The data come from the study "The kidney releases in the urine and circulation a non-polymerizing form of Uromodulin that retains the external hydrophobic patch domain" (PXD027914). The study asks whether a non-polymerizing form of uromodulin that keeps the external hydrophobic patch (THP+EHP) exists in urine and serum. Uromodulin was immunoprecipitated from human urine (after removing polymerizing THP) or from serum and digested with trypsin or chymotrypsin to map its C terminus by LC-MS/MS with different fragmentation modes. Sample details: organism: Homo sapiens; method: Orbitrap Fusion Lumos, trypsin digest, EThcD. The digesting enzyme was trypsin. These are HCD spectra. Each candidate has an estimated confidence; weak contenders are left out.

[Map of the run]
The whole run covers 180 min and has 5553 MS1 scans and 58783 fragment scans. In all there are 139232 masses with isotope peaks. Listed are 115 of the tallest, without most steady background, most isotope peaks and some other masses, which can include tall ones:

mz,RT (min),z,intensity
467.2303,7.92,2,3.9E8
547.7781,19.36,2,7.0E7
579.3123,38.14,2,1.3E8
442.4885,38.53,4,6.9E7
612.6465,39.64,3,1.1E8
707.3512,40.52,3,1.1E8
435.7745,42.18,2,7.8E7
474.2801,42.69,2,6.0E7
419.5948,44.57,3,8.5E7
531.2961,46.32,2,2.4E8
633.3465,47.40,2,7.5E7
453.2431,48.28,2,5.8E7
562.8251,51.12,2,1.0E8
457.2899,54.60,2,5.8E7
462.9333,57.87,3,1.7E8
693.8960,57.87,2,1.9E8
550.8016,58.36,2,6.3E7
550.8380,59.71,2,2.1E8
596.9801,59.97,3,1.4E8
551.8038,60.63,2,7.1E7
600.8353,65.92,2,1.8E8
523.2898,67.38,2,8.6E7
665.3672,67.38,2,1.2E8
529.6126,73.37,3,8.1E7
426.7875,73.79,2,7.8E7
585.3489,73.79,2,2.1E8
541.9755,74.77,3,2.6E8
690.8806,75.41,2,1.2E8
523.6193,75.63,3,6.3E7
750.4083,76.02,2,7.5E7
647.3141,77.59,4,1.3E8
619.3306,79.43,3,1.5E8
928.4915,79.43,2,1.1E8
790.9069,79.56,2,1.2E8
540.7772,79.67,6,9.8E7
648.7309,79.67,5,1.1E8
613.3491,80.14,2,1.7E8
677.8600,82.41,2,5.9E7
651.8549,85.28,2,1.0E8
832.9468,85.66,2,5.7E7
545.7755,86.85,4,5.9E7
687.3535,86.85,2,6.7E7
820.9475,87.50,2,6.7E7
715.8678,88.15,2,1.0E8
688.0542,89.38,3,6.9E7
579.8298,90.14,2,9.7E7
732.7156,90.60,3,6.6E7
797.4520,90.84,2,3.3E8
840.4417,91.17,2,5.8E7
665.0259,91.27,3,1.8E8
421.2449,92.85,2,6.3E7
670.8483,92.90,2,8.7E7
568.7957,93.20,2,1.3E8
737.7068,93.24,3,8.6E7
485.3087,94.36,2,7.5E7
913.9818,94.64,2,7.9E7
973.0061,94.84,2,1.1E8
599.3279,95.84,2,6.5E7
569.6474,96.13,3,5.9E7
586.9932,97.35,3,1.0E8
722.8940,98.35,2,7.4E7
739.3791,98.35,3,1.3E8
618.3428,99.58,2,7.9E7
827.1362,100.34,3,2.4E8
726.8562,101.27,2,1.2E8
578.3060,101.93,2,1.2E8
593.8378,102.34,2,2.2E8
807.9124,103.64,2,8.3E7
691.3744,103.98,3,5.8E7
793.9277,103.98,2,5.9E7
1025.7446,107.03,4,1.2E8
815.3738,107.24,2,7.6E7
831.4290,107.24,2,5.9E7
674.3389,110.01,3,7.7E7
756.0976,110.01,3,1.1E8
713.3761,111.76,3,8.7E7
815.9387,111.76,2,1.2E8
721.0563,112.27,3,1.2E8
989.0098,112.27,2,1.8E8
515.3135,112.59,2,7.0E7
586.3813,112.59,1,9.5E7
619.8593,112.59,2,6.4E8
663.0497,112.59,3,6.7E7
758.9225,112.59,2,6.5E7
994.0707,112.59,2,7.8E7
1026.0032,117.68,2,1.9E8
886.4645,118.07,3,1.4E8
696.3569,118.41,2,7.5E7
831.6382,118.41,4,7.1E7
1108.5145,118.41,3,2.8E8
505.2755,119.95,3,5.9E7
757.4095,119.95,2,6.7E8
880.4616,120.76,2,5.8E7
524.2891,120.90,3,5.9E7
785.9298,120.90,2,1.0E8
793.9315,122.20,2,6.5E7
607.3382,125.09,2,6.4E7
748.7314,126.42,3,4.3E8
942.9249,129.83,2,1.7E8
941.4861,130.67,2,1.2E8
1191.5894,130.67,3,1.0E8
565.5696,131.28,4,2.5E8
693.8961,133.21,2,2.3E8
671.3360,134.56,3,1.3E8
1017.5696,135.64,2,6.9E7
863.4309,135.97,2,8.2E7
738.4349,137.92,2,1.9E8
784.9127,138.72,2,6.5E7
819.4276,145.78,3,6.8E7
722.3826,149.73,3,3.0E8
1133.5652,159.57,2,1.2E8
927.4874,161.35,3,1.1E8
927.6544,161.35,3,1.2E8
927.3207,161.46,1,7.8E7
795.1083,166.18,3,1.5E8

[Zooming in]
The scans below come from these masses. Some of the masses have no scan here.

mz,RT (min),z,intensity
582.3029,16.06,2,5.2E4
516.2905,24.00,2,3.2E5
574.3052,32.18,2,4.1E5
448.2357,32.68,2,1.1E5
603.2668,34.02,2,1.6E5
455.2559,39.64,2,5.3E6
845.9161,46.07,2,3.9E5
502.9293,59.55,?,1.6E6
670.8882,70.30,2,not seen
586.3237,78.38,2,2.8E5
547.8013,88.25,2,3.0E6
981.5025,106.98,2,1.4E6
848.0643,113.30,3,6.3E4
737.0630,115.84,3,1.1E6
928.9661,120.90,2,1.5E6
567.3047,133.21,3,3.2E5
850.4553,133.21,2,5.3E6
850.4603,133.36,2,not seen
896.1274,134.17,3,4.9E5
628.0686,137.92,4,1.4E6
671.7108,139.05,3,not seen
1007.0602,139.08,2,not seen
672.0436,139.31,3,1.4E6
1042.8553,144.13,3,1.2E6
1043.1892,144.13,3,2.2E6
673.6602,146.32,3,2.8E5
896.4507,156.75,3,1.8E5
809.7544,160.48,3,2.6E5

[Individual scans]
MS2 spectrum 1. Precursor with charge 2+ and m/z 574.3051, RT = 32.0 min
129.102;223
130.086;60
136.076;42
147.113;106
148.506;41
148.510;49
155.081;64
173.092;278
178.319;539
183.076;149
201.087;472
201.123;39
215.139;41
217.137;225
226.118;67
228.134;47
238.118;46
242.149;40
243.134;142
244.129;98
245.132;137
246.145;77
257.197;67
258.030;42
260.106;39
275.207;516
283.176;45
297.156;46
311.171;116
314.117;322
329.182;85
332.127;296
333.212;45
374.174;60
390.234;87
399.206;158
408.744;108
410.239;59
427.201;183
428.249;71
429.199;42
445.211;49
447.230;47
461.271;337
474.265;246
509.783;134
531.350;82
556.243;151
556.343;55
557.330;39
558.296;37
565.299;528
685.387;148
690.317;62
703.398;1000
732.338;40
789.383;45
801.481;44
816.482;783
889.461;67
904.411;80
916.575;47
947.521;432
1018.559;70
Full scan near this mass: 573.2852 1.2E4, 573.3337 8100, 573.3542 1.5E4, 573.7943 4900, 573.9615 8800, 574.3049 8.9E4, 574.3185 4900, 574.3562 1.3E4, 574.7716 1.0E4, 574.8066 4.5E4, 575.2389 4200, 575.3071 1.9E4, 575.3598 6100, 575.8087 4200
Top hit: EAMLEIADKK
Posterior probability: 99%
Marked peaks: 129.102 (y1-H2O+); 130.086 (y1-NH3+); 147.113 (y1+); 173.092 (a2+); 183.076 (b2-H2O+); 201.087 (b2+); 215.139 (internal LE-CO); 217.137 (internal ML-CO); 243.134 (internal LE); 244.129 (internal DK); 245.132 (internal ML); 257.197 (y2-H2O+); 275.207 (y2+); 314.117 (b3-H2O+); 332.127 (b3+); 374.174 (internal MLE); 390.234 (y3+); 408.744 (y7++); 427.201 (b4-H2O+); 428.249 (internal IADK); 429.199 (internal EIAD); 445.211 (b4+); 461.271 (y4+); 474.265 (y8++); 509.783 (y9++); 556.243 (b5-H2O+); 556.343 (y5-H2O+); 557.330 (y5-NH3+); 565.299 (parent-H2O++); 685.387 (y6-H2O+); 703.398 (y6+); 816.482 (y7+); 947.521 (y8+); 1018.559 (y9+)

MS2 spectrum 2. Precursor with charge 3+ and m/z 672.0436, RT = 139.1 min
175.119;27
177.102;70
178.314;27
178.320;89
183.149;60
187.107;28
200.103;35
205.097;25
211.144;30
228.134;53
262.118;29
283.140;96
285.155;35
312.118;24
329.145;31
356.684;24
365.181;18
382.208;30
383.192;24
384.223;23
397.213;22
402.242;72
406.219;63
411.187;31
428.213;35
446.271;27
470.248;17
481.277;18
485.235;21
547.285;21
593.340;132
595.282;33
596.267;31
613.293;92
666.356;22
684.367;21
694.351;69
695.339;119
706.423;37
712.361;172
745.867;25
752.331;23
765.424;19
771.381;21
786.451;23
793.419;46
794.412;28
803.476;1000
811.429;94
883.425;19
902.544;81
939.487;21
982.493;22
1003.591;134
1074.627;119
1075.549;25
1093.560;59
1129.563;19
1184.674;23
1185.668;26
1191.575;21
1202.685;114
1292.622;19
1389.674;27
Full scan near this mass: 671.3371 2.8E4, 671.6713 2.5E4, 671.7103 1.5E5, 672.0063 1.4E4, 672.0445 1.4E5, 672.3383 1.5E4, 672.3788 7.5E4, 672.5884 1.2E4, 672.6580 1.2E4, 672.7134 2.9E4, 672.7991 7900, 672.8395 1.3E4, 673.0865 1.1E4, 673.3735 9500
Top hit: QAEVGQVVQATVPIFSLAR via the M+1 peak
Posterior probability: 99%
Marked peaks: 175.119 (y1+); 183.149 (internal PI-CO); 200.103 (b2+); 211.144 (internal PI); 228.134 (internal QV); 285.155 (internal VGQ); 312.118 (b3-NH3+); 329.145 (b3+); 384.223 (internal VGQV); 402.242 (y7++); 411.187 (b4-NH3+); 428.213 (b4+); 446.271 (y4+); 485.235 (b5+); 593.340 (y5+); 595.282 (b6-H2O+); 596.267 (b6-NH3+); 613.293 (b6+); 684.367 (a7+); 694.351 (b7-H2O+); 695.339 (b7-NH3+); 706.423 (y6+); 712.361 (b7+); 786.451 (y7-NH3+); 793.419 (b8-H2O+); 803.476 (y7+); 811.429 (b8+); 902.544 (y8+); 939.487 (b9+); 1003.591 (y9+); 1074.627 (y10+); 1093.560 (b11-H2O+); 1184.674 (y11-H2O+); 1185.668 (y11-NH3+); 1202.685 (y11+)

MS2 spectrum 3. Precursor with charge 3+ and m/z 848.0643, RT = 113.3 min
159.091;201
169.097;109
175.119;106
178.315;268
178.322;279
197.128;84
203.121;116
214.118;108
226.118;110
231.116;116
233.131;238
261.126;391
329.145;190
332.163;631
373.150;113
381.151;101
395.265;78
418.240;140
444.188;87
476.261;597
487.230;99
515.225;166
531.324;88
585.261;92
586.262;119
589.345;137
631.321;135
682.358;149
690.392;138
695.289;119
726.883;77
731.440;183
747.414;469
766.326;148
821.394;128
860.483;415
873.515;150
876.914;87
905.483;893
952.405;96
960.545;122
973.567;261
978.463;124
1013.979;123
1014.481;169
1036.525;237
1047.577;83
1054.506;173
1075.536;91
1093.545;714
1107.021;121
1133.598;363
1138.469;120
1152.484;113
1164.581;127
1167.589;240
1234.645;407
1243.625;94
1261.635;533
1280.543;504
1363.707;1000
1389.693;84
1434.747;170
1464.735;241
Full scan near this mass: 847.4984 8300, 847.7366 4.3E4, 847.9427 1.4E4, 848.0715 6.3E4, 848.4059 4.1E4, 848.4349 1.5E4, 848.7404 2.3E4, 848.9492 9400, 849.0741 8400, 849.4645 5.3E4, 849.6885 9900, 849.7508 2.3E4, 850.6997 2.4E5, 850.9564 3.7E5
Top hit: AAADWAWQHDQPAGMGTGTLPFGR via the M+1 peak
Posterior probability: 99%
Marked peaks: 159.091 (W immonium); 169.097 (internal PA); 175.119 (y1+); 214.118 (b3+); 226.118 (internal QP); 329.145 (b4+); 373.150 (internal ADW); 381.151 (internal QHD); 444.188 (internal AADW); 476.261 (y4+); 487.230 (a5+); 515.225 (b5+); 586.262 (b6+); 589.345 (y5+); 631.321 (y13++); 690.392 (y6+); 747.414 (y7+); 821.394 (y16++); 876.914 (y17-NH3++); 905.483 (y9+); 978.463 (y18++); 1013.979 (y19++); 1014.481 (y19++ iso1); 1036.525 (y10+); 1075.536 (y11-H2O+); 1093.545 (y11+); 1107.021 (y20++); 1152.484 (b10+); 1164.581 (y12+); 1243.625 (y13-H2O+); 1261.635 (y13+); 1280.543 (b11+); 1389.693 (y14+)

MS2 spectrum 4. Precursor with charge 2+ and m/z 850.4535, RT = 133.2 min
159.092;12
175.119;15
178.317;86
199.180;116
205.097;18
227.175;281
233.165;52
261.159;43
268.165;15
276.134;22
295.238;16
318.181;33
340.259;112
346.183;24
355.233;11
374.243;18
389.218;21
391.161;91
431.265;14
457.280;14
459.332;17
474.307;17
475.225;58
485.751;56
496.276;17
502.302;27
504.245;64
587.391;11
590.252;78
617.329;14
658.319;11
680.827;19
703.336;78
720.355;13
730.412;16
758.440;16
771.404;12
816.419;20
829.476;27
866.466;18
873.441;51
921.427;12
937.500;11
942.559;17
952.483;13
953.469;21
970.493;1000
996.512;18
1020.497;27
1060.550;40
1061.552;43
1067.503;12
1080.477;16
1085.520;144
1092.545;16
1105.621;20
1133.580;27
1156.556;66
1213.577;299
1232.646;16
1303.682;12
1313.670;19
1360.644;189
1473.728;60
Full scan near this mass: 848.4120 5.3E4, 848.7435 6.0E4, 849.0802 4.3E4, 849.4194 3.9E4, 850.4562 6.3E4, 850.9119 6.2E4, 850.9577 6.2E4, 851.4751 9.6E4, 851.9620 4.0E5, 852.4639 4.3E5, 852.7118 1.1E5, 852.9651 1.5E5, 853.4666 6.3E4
Top hit: LLLFGADPGLIDENGR
Posterior probability: 99%
Marked peaks: 175.119 (y1+); 199.180 (a2+); 205.097 (internal FG); 227.175 (b2+); 233.165 (internal LF-CO); 261.159 (internal LF); 268.165 (internal PGL); 276.134 (internal FGA); 318.181 (internal LFG); 340.259 (b3+); 346.183 (y3+); 374.243 (internal LLF); 389.218 (internal LFGA); 391.161 (internal FGAD); 431.265 (internal LLFG); 475.225 (y4+); 485.751 (y9++); 496.276 (internal PGLID); 590.252 (y5+); 680.827 (y13++); 703.336 (y6+); 730.412 (b7+); 816.419 (y7+); 873.441 (y8+); 952.483 (y9-H2O+); 953.469 (y9-NH3+); 970.493 (y9+); 1067.503 (y10-H2O+); 1085.520 (y10+); 1156.556 (y11+); 1213.577 (y12+); 1360.644 (y13+); 1473.728 (y14+)

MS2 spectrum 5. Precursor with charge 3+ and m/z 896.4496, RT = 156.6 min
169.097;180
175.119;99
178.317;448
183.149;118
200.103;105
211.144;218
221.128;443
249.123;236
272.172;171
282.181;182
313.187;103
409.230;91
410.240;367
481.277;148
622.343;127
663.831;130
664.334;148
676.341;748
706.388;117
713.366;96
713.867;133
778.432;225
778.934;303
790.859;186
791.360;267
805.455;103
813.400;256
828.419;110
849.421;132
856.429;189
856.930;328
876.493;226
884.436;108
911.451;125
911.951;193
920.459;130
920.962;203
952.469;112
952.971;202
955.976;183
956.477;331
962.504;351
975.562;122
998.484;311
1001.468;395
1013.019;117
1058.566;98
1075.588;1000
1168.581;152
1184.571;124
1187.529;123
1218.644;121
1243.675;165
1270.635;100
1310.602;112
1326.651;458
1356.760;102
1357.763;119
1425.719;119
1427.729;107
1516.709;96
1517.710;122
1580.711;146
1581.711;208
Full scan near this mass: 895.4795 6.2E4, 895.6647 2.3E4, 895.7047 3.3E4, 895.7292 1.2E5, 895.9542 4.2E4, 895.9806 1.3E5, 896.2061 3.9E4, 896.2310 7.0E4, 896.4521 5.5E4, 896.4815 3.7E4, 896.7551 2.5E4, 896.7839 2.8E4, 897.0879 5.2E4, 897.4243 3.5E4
Top hit: QAAEAGNSAPAMLNAANEVAVAAFLER via the M+1 peak
Posterior probability: 85%
Also possible: EAAEAGNSAPAMLNAANEVAVAAFLER (5%)
Different peptides fit this precursor.
Marked peaks (best match): 175.119 (y1+); 200.103 (b2+); 706.388 (y6+); 805.455 (y7+); 876.493 (y8+); 975.562 (y9+); 1218.644 (y11+); 1270.635 (y26-H2O++)

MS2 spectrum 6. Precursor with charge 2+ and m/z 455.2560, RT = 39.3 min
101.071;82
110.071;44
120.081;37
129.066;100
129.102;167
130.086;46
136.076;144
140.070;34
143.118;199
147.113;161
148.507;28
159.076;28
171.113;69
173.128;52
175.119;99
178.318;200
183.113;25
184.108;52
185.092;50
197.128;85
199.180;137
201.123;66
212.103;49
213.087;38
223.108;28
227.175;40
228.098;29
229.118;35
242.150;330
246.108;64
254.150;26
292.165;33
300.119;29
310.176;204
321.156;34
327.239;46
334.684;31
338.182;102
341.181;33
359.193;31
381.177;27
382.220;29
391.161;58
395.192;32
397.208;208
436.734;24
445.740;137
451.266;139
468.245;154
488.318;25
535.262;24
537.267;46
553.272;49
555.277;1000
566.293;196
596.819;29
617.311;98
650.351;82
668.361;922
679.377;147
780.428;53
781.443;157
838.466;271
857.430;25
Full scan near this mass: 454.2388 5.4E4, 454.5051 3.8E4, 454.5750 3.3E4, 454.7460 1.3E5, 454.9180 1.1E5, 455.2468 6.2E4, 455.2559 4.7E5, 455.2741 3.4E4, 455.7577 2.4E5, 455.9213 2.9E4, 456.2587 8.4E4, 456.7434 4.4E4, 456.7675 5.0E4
Top hit: AGLLSASYK
Posterior probability: 99%
Marked peaks: 101.071 (a2+); 129.066 (b2+); 129.102 (y1-H2O+); 130.086 (y1-NH3+); 136.076 (Y immonium); 143.118 (internal GL-CO); 147.113 (y1+); 159.076 (internal SA); 171.113 (internal GL); 173.128 (internal LS-CO); 183.113 (internal LS-H2O); 199.180 (internal LL-CO); 201.123 (internal LS); 227.175 (internal LL); 228.098 (internal SAS-H2O); 242.150 (b3+); 246.108 (internal SAS); 292.165 (y2-H2O+); 310.176 (y2+); 334.684 (y6++); 359.193 (internal LSAS); 382.220 (y7-H2O++); 397.208 (y3+); 468.245 (y4+); 537.267 (y5-H2O+); 555.277 (y5+); 650.351 (y6-H2O+); 668.361 (y6+); 781.443 (y7+); 838.466 (y8+)

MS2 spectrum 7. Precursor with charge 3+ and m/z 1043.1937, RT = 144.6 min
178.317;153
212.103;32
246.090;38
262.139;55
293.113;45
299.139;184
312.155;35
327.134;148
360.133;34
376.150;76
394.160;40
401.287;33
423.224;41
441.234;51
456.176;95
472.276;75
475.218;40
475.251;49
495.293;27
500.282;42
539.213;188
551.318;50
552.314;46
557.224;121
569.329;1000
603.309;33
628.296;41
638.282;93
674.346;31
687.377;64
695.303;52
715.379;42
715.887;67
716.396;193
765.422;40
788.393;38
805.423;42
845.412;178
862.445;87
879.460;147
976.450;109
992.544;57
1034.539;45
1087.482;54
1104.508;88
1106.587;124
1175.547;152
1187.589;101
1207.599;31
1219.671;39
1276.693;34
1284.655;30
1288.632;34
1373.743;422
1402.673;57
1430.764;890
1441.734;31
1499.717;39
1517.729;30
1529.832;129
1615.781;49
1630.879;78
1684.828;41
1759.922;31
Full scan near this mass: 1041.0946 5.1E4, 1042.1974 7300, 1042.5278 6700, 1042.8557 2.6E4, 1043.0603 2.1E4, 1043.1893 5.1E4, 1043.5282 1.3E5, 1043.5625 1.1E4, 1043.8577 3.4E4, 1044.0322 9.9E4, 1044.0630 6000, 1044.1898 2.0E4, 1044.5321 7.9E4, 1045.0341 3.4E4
Top hit: NMGGLGGLMDKLPNIGGVNLAQMGNAQGAAEK via the M+1 peak
Posterior probability: 85%
Also possible: other (15%)
Marked peaks: 246.090 (b2+); 360.133 (b4+); 475.251 (y5+); 603.309 (y6+); 674.346 (y7+); 788.393 (y8+); 845.412 (y9+); 976.450 (y10+); 1087.482 (y11-NH3+); 1104.508 (y11+); 1175.547 (y12+); 1187.589 (b12+); 1288.632 (y13+); 1402.673 (y14+); 1615.781 (y17+)

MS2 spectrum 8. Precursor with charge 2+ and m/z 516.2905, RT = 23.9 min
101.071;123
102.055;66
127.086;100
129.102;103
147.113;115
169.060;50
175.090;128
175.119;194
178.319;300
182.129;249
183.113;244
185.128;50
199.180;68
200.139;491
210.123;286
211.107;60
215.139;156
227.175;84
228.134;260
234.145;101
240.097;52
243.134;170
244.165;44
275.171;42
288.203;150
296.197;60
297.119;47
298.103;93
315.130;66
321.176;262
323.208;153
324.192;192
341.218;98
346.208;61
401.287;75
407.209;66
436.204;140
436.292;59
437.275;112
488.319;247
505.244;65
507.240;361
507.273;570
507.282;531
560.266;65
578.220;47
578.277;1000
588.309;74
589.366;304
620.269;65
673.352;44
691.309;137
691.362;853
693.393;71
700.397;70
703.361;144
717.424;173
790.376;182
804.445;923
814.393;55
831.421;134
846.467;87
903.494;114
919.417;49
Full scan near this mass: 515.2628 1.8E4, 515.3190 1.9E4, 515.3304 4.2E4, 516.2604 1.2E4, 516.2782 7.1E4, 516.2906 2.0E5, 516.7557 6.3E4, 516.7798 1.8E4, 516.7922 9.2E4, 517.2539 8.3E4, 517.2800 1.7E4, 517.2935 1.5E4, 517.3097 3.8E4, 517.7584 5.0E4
Top hit: QVILAADSSK
Posterior probability: 50%
Also possible: QVLLAADSSK (50%)
Leucine and isoleucine cannot be told apart here.
Marked peaks (best match): 101.071 (a1+); 129.102 (y1-H2O+); 147.113 (y1+); 185.128 (internal LA); 199.180 (internal IL-CO); 200.139 (a2+); 210.123 (b2-H2O+); 211.107 (b2-NH3+); 227.175 (internal IL); 228.134 (b2+); 234.145 (y2+); 321.176 (y3+); 323.208 (b3-H2O+); 324.192 (b3-NH3+); 341.218 (b3+); 436.204 (y4+); 436.292 (b4-H2O+); 437.275 (b4-NH3+); 507.240 (y5+); 507.282 (parent-H2O++); 560.266 (y6-H2O+); 578.277 (y6+); 673.352 (y7-H2O+); 691.362 (y7+); 693.393 (b7-H2O+); 804.445 (y8+)
Likely co-fragmented peptide: QGEQTSLLR (2+, m/z 516.28): 175.119 (y1+); 288.203 (y2+); 315.130 (b3+); 401.287 (y3+); 488.319 (y4+); 589.366 (y5+); 717.424 (y6+); 846.467 (y7+); 903.494 (y8+)

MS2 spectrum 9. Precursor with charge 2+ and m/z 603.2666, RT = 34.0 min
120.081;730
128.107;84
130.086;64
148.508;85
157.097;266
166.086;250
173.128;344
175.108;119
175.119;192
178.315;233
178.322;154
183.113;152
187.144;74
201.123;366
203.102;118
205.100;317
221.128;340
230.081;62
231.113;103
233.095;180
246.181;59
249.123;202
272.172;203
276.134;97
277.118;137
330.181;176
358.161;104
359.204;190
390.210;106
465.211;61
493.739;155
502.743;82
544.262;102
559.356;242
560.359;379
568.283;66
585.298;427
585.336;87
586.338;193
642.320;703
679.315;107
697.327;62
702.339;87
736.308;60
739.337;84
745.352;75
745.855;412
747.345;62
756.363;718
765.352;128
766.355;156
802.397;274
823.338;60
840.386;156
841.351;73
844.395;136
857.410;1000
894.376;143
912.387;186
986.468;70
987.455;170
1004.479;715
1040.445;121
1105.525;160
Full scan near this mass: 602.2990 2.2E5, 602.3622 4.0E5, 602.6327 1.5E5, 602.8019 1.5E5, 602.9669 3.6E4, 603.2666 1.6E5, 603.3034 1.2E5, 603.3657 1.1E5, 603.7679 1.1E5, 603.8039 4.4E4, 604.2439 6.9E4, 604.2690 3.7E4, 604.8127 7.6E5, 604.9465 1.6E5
Top hit: TMEPHSASAQF
Posterior probability: 95%
Marked peaks: 120.081 (F immonium); 166.086 (y1+); 205.100 (a2+); 233.095 (b2+); 276.134 (y2-H2O+); 277.118 (y2-NH3+); 736.308 (b7-H2O+); 747.345 (y7+); 823.338 (b8-H2O+); 841.351 (b8+); 844.395 (y8+); 894.376 (b9-H2O+); 912.387 (b9+); 1040.445 (b10+)

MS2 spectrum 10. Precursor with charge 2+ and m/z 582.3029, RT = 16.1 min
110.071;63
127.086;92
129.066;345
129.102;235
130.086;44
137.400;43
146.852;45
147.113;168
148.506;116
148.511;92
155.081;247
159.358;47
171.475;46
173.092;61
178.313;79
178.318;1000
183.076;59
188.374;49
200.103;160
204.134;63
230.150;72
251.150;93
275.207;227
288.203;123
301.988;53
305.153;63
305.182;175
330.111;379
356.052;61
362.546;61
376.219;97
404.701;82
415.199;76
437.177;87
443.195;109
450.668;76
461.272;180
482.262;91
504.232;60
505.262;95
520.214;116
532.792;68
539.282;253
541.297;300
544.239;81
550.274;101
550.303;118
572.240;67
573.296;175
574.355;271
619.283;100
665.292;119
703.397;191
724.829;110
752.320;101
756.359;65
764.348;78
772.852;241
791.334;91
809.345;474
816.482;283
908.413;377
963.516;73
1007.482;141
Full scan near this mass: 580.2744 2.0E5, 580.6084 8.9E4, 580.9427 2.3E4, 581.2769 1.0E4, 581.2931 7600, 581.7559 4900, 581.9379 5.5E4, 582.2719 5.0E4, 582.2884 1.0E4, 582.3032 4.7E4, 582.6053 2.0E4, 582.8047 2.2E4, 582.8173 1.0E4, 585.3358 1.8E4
Compared with scan 1, this peptide measures about 16.00 Da heavier. Recurring here: that scan's y1+, y2+, y4+, y6+ and y7+. Shifted by that mass, divided by the ion's charge: that scan's y8+ to 963.516, y8++ to 482.262.
Top hit: EAM[+15.9949]LEIADKK
Posterior probability: 99%
Marked peaks: 129.102 (y1-H2O+); 130.086 (y1-NH3+); 147.113 (y1+); 173.092 (a2+); 183.076 (b2-H2O+); 275.207 (y2+); 330.111 (b3-H2O+); 443.195 (b4-H2O+); 461.272 (y4+); 482.262 (y8++); 550.303 (parent-CH4SO++); 572.240 (b5-H2O+); 573.296 (parent-H2O++); 574.355 (y5+); 703.397 (y6+); 756.359 (b7-H2O+); 816.482 (y7+); 963.516 (y8+)

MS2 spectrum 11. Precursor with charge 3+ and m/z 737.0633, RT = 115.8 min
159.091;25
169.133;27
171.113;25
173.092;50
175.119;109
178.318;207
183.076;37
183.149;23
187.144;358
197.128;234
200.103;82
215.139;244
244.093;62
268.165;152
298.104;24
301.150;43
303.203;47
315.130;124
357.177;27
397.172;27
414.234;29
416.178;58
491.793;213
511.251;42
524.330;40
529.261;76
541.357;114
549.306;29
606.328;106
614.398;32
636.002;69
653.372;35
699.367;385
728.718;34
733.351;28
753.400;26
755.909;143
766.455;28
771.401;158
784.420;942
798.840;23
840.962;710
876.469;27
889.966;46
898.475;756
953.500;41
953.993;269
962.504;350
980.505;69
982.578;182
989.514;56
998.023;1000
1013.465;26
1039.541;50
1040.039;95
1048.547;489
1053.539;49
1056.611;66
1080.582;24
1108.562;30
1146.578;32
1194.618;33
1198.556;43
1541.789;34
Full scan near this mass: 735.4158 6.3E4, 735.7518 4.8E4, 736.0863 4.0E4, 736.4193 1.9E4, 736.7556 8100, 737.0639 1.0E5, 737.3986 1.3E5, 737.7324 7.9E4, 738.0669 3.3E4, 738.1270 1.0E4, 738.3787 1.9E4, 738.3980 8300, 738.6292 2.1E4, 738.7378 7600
Top hit: ITAQDLGLWNDAQIEPLRR
Posterior probability: 99%
Marked peaks: 159.091 (W immonium); 171.113 (internal LG); 173.092 (internal TA); 175.119 (y1+); 187.144 (a2+); 197.128 (b2-H2O+); 200.103 (internal AQ); 215.139 (b2+); 244.093 (internal QD); 268.165 (b3-H2O+); 301.150 (internal TAQ); 315.130 (internal AQD); 357.177 (internal QDL); 414.234 (b4+); 416.178 (internal TAQD); 491.793 (y8++); 511.251 (b5-H2O+); 524.330 (y4-NH3+); 529.261 (b5+); 541.357 (y4+); 549.306 (y9++); 606.328 (y10++); 653.372 (y5-NH3+); 699.367 (b7+); 755.909 (y12++); 766.455 (y6-NH3+); 784.420 (y13++); 840.962 (y14++); 889.966 (y15-NH3++); 898.475 (y15++); 953.500 (y16-H2O++); 953.993 (y16-NH3++); 962.504 (y16++); 982.578 (y8+); 989.514 (y17-NH3++); 998.023 (y17++); 1039.541 (y18-H2O++); 1040.039 (y18-NH3++); 1048.547 (y18++); 1080.582 (y9-NH3+); 1194.618 (y10-NH3+)

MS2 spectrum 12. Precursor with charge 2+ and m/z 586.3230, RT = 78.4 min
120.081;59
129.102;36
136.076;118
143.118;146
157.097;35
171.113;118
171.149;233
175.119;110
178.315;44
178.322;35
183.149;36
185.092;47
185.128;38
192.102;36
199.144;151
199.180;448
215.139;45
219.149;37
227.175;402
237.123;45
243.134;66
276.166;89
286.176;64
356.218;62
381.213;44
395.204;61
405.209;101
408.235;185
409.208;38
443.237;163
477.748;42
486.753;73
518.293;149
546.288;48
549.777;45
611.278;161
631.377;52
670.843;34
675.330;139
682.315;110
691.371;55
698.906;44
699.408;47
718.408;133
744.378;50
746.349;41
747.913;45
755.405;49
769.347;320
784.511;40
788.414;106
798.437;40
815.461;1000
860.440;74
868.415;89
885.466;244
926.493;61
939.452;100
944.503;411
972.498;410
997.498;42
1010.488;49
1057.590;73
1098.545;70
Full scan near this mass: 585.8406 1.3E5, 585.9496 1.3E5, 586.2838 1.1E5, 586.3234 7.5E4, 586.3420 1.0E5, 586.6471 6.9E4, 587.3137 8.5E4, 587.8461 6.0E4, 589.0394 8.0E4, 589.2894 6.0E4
Top hit: VVSPLEELER via the M+1 peak
Posterior probability: 99%
Marked peaks: 171.149 (a2+); 175.119 (y1+); 199.144 (b2+); 286.176 (b3+); 443.237 (y7++); 477.748 (y8-H2O++); 486.753 (y8++); 546.288 (y4+); 675.330 (y5+); 788.414 (y6+); 885.466 (y7+); 972.498 (y8+)

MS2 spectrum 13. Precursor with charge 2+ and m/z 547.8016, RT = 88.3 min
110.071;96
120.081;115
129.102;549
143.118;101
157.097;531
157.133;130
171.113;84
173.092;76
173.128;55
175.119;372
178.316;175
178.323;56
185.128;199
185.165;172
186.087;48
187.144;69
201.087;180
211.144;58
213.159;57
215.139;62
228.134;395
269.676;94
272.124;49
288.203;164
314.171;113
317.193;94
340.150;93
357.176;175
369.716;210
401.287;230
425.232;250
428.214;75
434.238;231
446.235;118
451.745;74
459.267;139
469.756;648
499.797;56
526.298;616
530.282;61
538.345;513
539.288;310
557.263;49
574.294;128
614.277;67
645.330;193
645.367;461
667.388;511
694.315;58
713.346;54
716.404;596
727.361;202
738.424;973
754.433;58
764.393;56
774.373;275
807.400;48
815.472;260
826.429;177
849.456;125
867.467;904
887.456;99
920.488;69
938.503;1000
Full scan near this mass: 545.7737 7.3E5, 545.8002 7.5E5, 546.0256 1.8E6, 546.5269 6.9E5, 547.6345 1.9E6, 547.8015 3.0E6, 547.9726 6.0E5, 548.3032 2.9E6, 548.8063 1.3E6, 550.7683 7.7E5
Top hit: [+43.0058]-LAEAEHLLR
Posterior probability: 45%
Also possible: [+43.0058]-LAEAEHLIR (45%)
Leucine and isoleucine cannot be told apart here.
Marked peaks (best match): 110.071 (H immonium); 129.102 (a1+); 157.097 (b1+); 173.092 (internal AE-CO); 175.119 (y1+); 201.087 (internal AE); 228.134 (b2+); 269.676 (y4++); 272.124 (internal AEA); 288.203 (y2+); 357.176 (b3+); 369.716 (y6++); 401.287 (y3+); 425.232 (y7-H2O++); 428.214 (b4+); 434.238 (y7++); 469.756 (y8++); 538.345 (y4+); 539.288 (parent-NH3++); 667.388 (y5+); 694.315 (b6+); 738.424 (y6+); 807.400 (b7+); 849.456 (y7-H2O+); 867.467 (y7+); 920.488 (b8+); 938.503 (y8+)

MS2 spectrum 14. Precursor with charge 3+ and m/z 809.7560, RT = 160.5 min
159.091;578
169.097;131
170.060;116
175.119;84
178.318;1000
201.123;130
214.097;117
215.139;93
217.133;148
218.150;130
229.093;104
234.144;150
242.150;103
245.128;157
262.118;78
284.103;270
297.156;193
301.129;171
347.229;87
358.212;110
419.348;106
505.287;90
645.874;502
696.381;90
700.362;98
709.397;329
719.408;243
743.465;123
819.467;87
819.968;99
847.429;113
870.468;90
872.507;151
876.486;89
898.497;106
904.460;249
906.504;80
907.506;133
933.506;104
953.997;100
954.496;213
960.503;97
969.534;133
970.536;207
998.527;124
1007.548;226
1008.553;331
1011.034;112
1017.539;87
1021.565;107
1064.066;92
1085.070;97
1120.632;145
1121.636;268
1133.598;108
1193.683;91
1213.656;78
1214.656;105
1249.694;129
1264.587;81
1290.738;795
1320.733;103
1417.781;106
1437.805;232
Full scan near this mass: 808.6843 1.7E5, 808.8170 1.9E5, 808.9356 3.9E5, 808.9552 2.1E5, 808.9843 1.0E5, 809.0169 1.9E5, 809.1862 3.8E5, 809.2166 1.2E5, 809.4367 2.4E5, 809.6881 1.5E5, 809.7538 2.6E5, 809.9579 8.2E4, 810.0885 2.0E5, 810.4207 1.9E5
Top hit: WNNFNNSLFPALHEGLELLAK
Posterior probability: 99%
Marked peaks: 159.091 (W immonium); 201.123 (y2-NH3+); 218.150 (y2+); 284.103 (b2-NH3+); 301.129 (b2+); 358.212 (internal LFP); 505.287 (y9++); 645.874 (y12++); 719.408 (y13++); 743.465 (y7+); 819.467 (y15++); 819.968 (y15++ iso1); 872.507 (y8+); 876.486 (y16++); 933.506 (y17++); 998.527 (y18-NH3++); 1064.066 (y19++); 1193.683 (y11+); 1290.738 (y12+); 1437.805 (y13+)
Likely co-fragmented peptide: KVSLELGGNAPFIVFDDADLDKAVEGAIISK (4+, m/z 808.69): 234.144 (y2+); 347.229 (y3+); 898.497 (b9+); 969.534 (b10+); 1213.656 (b12+)

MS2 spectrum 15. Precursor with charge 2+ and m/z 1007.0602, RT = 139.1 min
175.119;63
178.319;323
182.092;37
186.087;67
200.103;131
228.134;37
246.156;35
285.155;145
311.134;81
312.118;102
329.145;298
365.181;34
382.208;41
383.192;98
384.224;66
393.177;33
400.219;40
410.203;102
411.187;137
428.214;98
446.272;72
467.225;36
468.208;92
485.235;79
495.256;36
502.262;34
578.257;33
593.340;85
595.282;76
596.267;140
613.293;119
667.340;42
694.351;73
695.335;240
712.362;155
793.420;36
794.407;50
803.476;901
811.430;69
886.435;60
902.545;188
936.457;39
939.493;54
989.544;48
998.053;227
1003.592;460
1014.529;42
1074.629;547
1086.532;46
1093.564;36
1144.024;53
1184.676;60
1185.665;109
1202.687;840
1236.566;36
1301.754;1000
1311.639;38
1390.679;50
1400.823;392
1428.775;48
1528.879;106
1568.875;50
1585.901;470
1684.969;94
Top hit: QAEVGQVVQATVPIFSLAR
Posterior probability: 99%
Marked peaks: 175.119 (y1+); 182.092 (b2-H2O+); 186.087 (internal GQ); 200.103 (b2+); 228.134 (internal QV); 246.156 (y2+); 285.155 (internal VGQ); 311.134 (b3-H2O+); 312.118 (b3-NH3+); 329.145 (b3+); 384.224 (internal VGQV); 400.219 (a4+); 410.203 (b4-H2O+); 411.187 (b4-NH3+); 428.214 (b4+); 446.272 (y4+); 467.225 (b5-H2O+); 468.208 (b5-NH3+); 485.235 (b5+); 593.340 (y5+); 595.282 (b6-H2O+); 596.267 (b6-NH3+); 613.293 (b6+); 694.351 (b7-H2O+); 695.335 (b7-NH3+); 712.362 (b7+); 793.420 (b8-H2O+); 794.407 (b8-NH3+); 803.476 (y7+); 811.430 (b8+); 902.545 (y8+); 939.493 (b9+); 998.053 (parent-H2O++); 1003.592 (y9+); 1074.629 (y10+); 1093.564 (b11-H2O+); 1184.676 (y11-H2O+); 1185.665 (y11-NH3+); 1202.687 (y11+); 1301.754 (y12+); 1400.823 (y13+); 1528.879 (y14+); 1568.875 (y15-NH3+); 1585.901 (y15+); 1684.969 (y16+)

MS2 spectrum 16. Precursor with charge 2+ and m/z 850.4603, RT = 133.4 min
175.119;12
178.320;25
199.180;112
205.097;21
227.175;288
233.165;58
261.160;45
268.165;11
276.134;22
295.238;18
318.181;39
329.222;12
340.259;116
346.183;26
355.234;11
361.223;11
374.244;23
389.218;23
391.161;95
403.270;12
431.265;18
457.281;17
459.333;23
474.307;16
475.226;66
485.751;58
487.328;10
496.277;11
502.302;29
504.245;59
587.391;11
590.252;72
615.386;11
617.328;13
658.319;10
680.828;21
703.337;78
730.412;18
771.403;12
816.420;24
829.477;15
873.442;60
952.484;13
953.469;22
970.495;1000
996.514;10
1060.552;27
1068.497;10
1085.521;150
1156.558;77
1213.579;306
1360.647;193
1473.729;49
The same precursor as scan 4 and at about the same time. The peaks in common include that scan's y9+, y9++, y10+, y11+, y12+, y13+, y13++ and y14+.
Top hit: LLLFGADPGLIDENGR
Posterior probability: 90%
Marked peaks: 175.119 (y1+); 199.180 (a2+); 205.097 (internal FG); 227.175 (b2+); 233.165 (internal LF-CO); 261.160 (internal LF); 268.165 (internal PGL); 276.134 (internal FGA); 318.181 (internal LFG); 340.259 (b3+); 346.183 (y3+); 374.244 (internal LLF); 389.218 (internal LFGA); 391.161 (internal FGAD); 431.265 (internal LLFG); 459.333 (a4+); 475.226 (y4+); 485.751 (y9++); 487.328 (b4+); 496.277 (internal PGLID); 587.391 (a6+); 590.252 (y5+); 615.386 (b6+); 680.828 (y13++); 703.337 (y6+); 730.412 (b7+); 816.420 (y7+); 873.442 (y8+); 952.484 (y9-H2O+); 953.469 (y9-NH3+); 970.495 (y9+); 1068.497 (y10-NH3+); 1085.521 (y10+); 1156.558 (y11+); 1213.579 (y12+); 1360.647 (y13+); 1473.729 (y14+)

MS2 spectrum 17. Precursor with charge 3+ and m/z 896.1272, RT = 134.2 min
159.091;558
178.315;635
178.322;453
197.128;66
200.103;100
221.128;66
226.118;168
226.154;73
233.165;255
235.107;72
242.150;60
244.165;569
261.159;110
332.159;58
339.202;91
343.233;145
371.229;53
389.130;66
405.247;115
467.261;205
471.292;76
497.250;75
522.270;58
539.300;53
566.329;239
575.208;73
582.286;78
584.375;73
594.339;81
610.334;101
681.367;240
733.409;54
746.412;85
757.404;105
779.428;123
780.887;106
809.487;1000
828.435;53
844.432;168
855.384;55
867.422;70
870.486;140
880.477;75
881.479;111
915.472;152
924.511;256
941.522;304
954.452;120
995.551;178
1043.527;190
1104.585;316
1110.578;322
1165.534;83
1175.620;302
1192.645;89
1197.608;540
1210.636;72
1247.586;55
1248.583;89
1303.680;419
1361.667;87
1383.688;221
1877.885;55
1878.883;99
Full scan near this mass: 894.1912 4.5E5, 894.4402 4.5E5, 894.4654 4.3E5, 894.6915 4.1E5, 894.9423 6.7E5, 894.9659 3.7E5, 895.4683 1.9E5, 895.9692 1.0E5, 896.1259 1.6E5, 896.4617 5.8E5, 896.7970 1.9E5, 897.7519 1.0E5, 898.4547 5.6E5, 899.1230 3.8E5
Top hit: LFPVHYLAYAQWSDADPQLQVPK
Posterior probability: 99%
Marked peaks: 159.091 (W immonium); 197.128 (internal PV); 200.103 (internal AQ); 226.118 (internal PQ); 226.154 (y2-H2O+); 233.165 (a2+); 235.107 (internal AY); 242.150 (internal QL); 244.165 (y2+); 261.159 (b2+); 339.202 (internal PQL); 343.233 (y3+); 389.130 (internal SDAD); 405.247 (y7++); 467.261 (internal PQLQ); 471.292 (y4+); 497.250 (internal PVHY); 566.329 (internal PQLQV); 584.375 (y5+); 594.339 (b5+); 610.334 (internal PVHYL); 681.367 (internal PVHYLA); 757.404 (b6+); 809.487 (y7+); 870.486 (b7+); 924.511 (y8+); 941.522 (b8+); 995.551 (y9+); 1104.585 (b9+); 1110.578 (y10+); 1175.620 (b10+); 1197.608 (y11+); 1303.680 (b11+); 1383.688 (y12+); 1877.885 (b16+); 1878.883 (b16+ iso1)

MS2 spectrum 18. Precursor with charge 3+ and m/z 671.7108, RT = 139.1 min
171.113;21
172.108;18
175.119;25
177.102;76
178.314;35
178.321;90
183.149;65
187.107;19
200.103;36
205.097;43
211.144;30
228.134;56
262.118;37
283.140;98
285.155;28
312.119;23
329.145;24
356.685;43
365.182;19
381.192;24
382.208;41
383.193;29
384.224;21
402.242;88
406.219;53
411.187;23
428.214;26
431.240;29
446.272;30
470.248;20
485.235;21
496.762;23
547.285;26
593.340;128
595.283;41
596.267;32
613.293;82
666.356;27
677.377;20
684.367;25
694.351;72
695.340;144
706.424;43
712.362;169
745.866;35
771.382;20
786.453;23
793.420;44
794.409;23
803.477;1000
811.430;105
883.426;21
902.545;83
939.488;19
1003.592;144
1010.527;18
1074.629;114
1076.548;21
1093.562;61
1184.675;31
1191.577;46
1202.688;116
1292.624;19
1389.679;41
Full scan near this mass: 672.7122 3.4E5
Same neutral mass as scan 15, in a different charge state and at about the same time. Recurring here: scan 15's y1+, y4+, y5+, y7+, y8+, y9+, y10+ and y11+.
Top hit: QAEVGQVVQATVPIFSLAR
Posterior probability: 99%
Marked peaks: 172.108 (a2+); 175.119 (y1+); 183.149 (internal PI-CO); 200.103 (b2+); 211.144 (internal PI); 228.134 (internal QV); 285.155 (internal VGQ); 312.119 (b3-NH3+); 329.145 (b3+); 384.224 (internal VGQV); 402.242 (y7++); 411.187 (b4-NH3+); 428.214 (b4+); 446.272 (y4+); 485.235 (b5+); 593.340 (y5+); 595.283 (b6-H2O+); 596.267 (b6-NH3+); 613.293 (b6+); 684.367 (a7+); 694.351 (b7-H2O+); 695.340 (b7-NH3+); 706.424 (y6+); 712.362 (b7+); 786.453 (y7-NH3+); 793.420 (b8-H2O+); 794.409 (b8-NH3+); 803.477 (y7+); 811.430 (b8+); 902.545 (y8+); 939.488 (b9+); 1003.592 (y9+); 1010.527 (b10+); 1074.629 (y10+); 1093.562 (b11-H2O+); 1184.675 (y11-H2O+); 1202.688 (y11+)

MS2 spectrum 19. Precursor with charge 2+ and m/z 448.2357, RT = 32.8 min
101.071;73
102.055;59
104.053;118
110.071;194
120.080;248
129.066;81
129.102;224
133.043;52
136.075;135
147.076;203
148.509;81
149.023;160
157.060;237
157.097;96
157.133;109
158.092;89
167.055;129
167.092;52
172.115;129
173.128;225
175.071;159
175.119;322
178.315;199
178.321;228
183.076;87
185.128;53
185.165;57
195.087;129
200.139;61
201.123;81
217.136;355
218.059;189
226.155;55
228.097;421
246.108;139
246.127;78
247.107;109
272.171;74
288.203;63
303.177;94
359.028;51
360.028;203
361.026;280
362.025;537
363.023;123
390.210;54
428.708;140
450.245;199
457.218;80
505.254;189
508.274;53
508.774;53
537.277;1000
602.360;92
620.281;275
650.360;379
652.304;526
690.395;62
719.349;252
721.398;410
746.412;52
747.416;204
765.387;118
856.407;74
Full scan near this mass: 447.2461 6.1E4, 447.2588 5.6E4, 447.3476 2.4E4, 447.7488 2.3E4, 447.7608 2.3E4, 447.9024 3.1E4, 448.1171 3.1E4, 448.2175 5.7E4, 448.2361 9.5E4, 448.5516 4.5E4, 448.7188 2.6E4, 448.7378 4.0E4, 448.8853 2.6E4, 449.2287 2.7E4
Top hit: SSALSFGAR
Posterior probability: 99%
Marked peaks: 120.080 (F immonium); 147.076 (a2+); 157.060 (b2-H2O+); 158.092 (y1-NH3+); 175.071 (b2+); 175.119 (y1+); 228.097 (b3-H2O+); 246.108 (b3+); 303.177 (y3+); 450.245 (y4+); 537.277 (y5+); 650.360 (y6+); 721.398 (y7+)
Likely co-fragmented peptide: VGC[+57.0215]IGHVDAAGMR (3+, m/z 448.22): 157.097 (b2+); 505.254 (y5+); 620.281 (y6+); 719.349 (y7+); 856.407 (y8+)

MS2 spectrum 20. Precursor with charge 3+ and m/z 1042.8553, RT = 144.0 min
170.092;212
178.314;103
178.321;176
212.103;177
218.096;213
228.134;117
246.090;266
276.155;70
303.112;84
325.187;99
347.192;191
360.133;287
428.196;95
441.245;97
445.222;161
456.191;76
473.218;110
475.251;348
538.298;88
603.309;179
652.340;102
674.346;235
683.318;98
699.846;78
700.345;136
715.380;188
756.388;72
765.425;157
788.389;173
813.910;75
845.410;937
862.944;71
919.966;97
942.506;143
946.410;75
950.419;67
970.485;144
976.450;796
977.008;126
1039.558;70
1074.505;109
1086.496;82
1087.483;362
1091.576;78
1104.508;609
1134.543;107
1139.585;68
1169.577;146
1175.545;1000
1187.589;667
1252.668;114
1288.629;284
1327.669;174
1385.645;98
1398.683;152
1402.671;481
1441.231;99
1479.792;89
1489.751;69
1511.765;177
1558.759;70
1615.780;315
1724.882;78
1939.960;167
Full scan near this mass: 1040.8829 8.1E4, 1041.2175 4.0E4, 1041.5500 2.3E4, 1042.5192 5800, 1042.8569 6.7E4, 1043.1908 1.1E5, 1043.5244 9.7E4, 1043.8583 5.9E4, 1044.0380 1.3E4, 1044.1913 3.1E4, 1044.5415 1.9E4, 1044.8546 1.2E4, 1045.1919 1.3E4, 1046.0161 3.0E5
Top hit: NMGGLGGLMDKLPNIGGVNLAQMGNAQGAAEK
Posterior probability: 99%
Marked peaks: 212.103 (internal PN); 218.096 (a2+); 228.134 (internal NI); 246.090 (b2+); 276.155 (y2+); 303.112 (b3+); 325.187 (internal LPN); 347.192 (y3+); 360.133 (b4+); 445.222 (a5+); 456.191 (b5-NH3+); 473.218 (b5+); 475.251 (y5+); 538.298 (internal PNIGGV); 603.309 (y6+); 674.346 (y7+); 683.318 (b8-NH3+); 699.846 (b14++); 700.345 (b8+); 756.388 (b15++); 788.389 (y8+); 845.410 (y9+); 862.944 (b18++); 919.966 (b19++); 946.410 (b10+); 970.485 (y20++); 976.450 (y10+); 1074.505 (b11+); 1086.496 (y11-H2O+); 1087.483 (y11-NH3+); 1104.508 (y11+); 1139.585 (y23-H2O++); 1169.577 (b12-H2O+); 1175.545 (y12+); 1187.589 (b12+); 1288.629 (y13+); 1327.669 (y27++); 1385.645 (y14-NH3+); 1398.683 (b14+); 1402.671 (y14+); 1441.231 (y30++); 1511.765 (b15+); 1558.759 (y16+); 1615.780 (y17+); 1724.882 (b18+); 1939.960 (y20+)

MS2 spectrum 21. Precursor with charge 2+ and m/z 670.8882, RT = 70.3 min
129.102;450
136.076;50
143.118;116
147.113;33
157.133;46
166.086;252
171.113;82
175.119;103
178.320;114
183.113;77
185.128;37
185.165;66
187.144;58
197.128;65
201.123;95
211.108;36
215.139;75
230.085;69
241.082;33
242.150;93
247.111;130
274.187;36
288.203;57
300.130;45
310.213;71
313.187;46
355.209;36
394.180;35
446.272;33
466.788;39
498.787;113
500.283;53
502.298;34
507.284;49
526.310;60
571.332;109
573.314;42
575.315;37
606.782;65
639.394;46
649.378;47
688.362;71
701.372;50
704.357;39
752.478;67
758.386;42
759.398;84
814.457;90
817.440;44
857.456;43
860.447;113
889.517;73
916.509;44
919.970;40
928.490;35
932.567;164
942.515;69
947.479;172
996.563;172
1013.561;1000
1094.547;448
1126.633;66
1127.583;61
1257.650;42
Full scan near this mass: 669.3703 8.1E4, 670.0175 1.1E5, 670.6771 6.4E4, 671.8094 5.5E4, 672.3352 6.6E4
Top hit: ITLAQLQAFHAK
Posterior probability: 99%
Marked peaks: 129.102 (y1-H2O+); 147.113 (y1+); 187.144 (a2+); 197.128 (b2-H2O+); 201.123 (y2-NH3+); 215.139 (b2+); 310.213 (b3-H2O+); 313.187 (internal LAQ); 355.209 (y3+); 507.284 (y9++); 573.314 (y5+); 701.372 (y6+); 814.457 (y7+); 942.515 (y8+); 1013.561 (y9+); 1126.633 (y10+)

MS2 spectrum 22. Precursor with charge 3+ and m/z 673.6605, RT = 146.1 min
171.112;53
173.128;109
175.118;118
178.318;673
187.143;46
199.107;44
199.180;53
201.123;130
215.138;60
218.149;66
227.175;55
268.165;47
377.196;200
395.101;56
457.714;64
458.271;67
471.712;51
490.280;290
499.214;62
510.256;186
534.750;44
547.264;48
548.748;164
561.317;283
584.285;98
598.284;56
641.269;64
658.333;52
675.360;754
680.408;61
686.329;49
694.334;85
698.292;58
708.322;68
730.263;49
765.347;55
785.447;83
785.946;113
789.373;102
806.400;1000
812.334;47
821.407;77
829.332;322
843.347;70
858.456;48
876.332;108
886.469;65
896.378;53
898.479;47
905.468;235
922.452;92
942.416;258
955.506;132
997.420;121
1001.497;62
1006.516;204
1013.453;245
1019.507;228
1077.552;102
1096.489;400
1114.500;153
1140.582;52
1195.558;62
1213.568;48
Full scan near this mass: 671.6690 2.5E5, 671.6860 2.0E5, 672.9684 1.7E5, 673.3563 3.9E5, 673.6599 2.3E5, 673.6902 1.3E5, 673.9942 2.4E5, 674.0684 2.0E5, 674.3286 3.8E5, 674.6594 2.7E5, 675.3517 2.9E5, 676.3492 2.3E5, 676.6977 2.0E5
Top hit: VTGDHMGMLATVMNALAMR
Posterior probability: 99%
Marked peaks: 173.128 (a2+); 175.118 (y1+); 201.123 (b2+); 377.196 (y3+); 471.712 (b9++); 490.280 (y4+); 548.748 (b11-H2O++); 561.317 (y5+); 598.284 (b12-H2O++); 641.269 (b6+); 658.333 (y6-NH3+); 675.360 (y6+); 698.292 (b7+); 765.347 (b15++); 789.373 (y7-NH3+); 806.400 (y7+); 829.332 (b8+); 905.468 (y8+); 942.416 (b9+); 1006.516 (y9+); 1013.453 (b10+); 1077.552 (y10+); 1096.489 (b11-H2O+); 1114.500 (b11+); 1195.558 (b12-H2O+); 1213.568 (b12+)

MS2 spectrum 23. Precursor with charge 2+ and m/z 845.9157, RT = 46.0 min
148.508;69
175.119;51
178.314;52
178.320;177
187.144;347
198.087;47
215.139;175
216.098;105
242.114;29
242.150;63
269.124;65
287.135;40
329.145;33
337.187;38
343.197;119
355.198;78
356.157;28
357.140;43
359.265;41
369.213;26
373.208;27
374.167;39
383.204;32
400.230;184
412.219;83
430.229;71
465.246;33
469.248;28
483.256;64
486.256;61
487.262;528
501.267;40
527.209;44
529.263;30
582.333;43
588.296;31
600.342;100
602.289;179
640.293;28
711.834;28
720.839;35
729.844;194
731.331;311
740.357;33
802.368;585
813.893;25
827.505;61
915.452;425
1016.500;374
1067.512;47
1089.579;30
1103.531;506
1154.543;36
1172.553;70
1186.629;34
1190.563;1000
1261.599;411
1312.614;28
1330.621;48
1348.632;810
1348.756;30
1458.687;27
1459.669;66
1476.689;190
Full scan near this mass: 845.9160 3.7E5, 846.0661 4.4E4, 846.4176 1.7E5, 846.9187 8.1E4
Top hit: TLQSASSTLAEDSPQR
Posterior probability: 99%
Marked peaks: 175.119 (y1+); 187.144 (a2+); 198.087 (internal QS-H2O); 215.139 (b2+); 216.098 (internal QS); 242.150 (internal LQ); 269.124 (internal QSA-H2O); 287.135 (internal QSA); 343.197 (b3+); 373.208 (internal STLA); 374.167 (internal QSAS); 383.204 (y3-NH3+); 400.230 (y3+); 412.219 (b4-H2O+); 430.229 (b4+); 469.248 (y4-H2O+); 483.256 (b5-H2O+); 487.262 (y4+); 501.267 (b5+); 588.296 (b6+); 602.289 (y5+); 729.844 (y14-H2O++); 731.331 (y6+); 802.368 (y7+); 915.452 (y8+); 1016.500 (y9+); 1103.531 (y10+); 1172.553 (y11-H2O+); 1190.563 (y11+); 1261.599 (y12+); 1330.621 (y13-H2O+); 1348.632 (y13+); 1458.687 (y14-H2O+); 1459.669 (y14-NH3+); 1476.689 (y14+)

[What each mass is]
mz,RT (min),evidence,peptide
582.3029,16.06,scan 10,EAM[+15.9949]LEIADKK
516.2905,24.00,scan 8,QVILAADSSK (I or L uncertain)
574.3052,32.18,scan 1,EAMLEIADKK
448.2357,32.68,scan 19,SSALSFGAR
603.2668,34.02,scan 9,TMEPHSASAQF
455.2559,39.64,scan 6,AGLLSASYK
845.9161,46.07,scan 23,TLQSASSTLAEDSPQR
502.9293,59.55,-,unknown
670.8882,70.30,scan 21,ITLAQLQAFHAK
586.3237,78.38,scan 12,VVSPLEELER via the M+1 peak
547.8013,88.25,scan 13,[+43.0058]-LAEAEHLLR (I or L uncertain)
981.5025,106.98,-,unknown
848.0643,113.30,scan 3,AAADWAWQHDQPAGMGTGTLPFGR via the M+1 peak
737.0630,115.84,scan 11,ITAQDLGLWNDAQIEPLRR
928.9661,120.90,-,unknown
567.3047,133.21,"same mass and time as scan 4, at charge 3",LLLFGADPGLIDENGR
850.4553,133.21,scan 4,LLLFGADPGLIDENGR
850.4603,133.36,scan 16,LLLFGADPGLIDENGR
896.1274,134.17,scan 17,LFPVHYLAYAQWSDADPQLQVPK
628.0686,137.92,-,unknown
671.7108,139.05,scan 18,QAEVGQVVQATVPIFSLAR
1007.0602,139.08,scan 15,QAEVGQVVQATVPIFSLAR
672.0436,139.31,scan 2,QAEVGQVVQATVPIFSLAR via the M+1 peak
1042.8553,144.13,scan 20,NMGGLGGLMDKLPNIGGVNLAQMGNAQGAAEK
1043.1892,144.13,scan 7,NMGGLGGLMDKLPNIGGVNLAQMGNAQGAAEK via the M+1 peak
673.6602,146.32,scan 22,VTGDHMGMLATVMNALAMR
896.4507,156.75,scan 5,QAAEAGNSAPAMLNAANEVAVAAFLER via the M+1 peak
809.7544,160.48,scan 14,WNNFNNSLFPALHEGLELLAK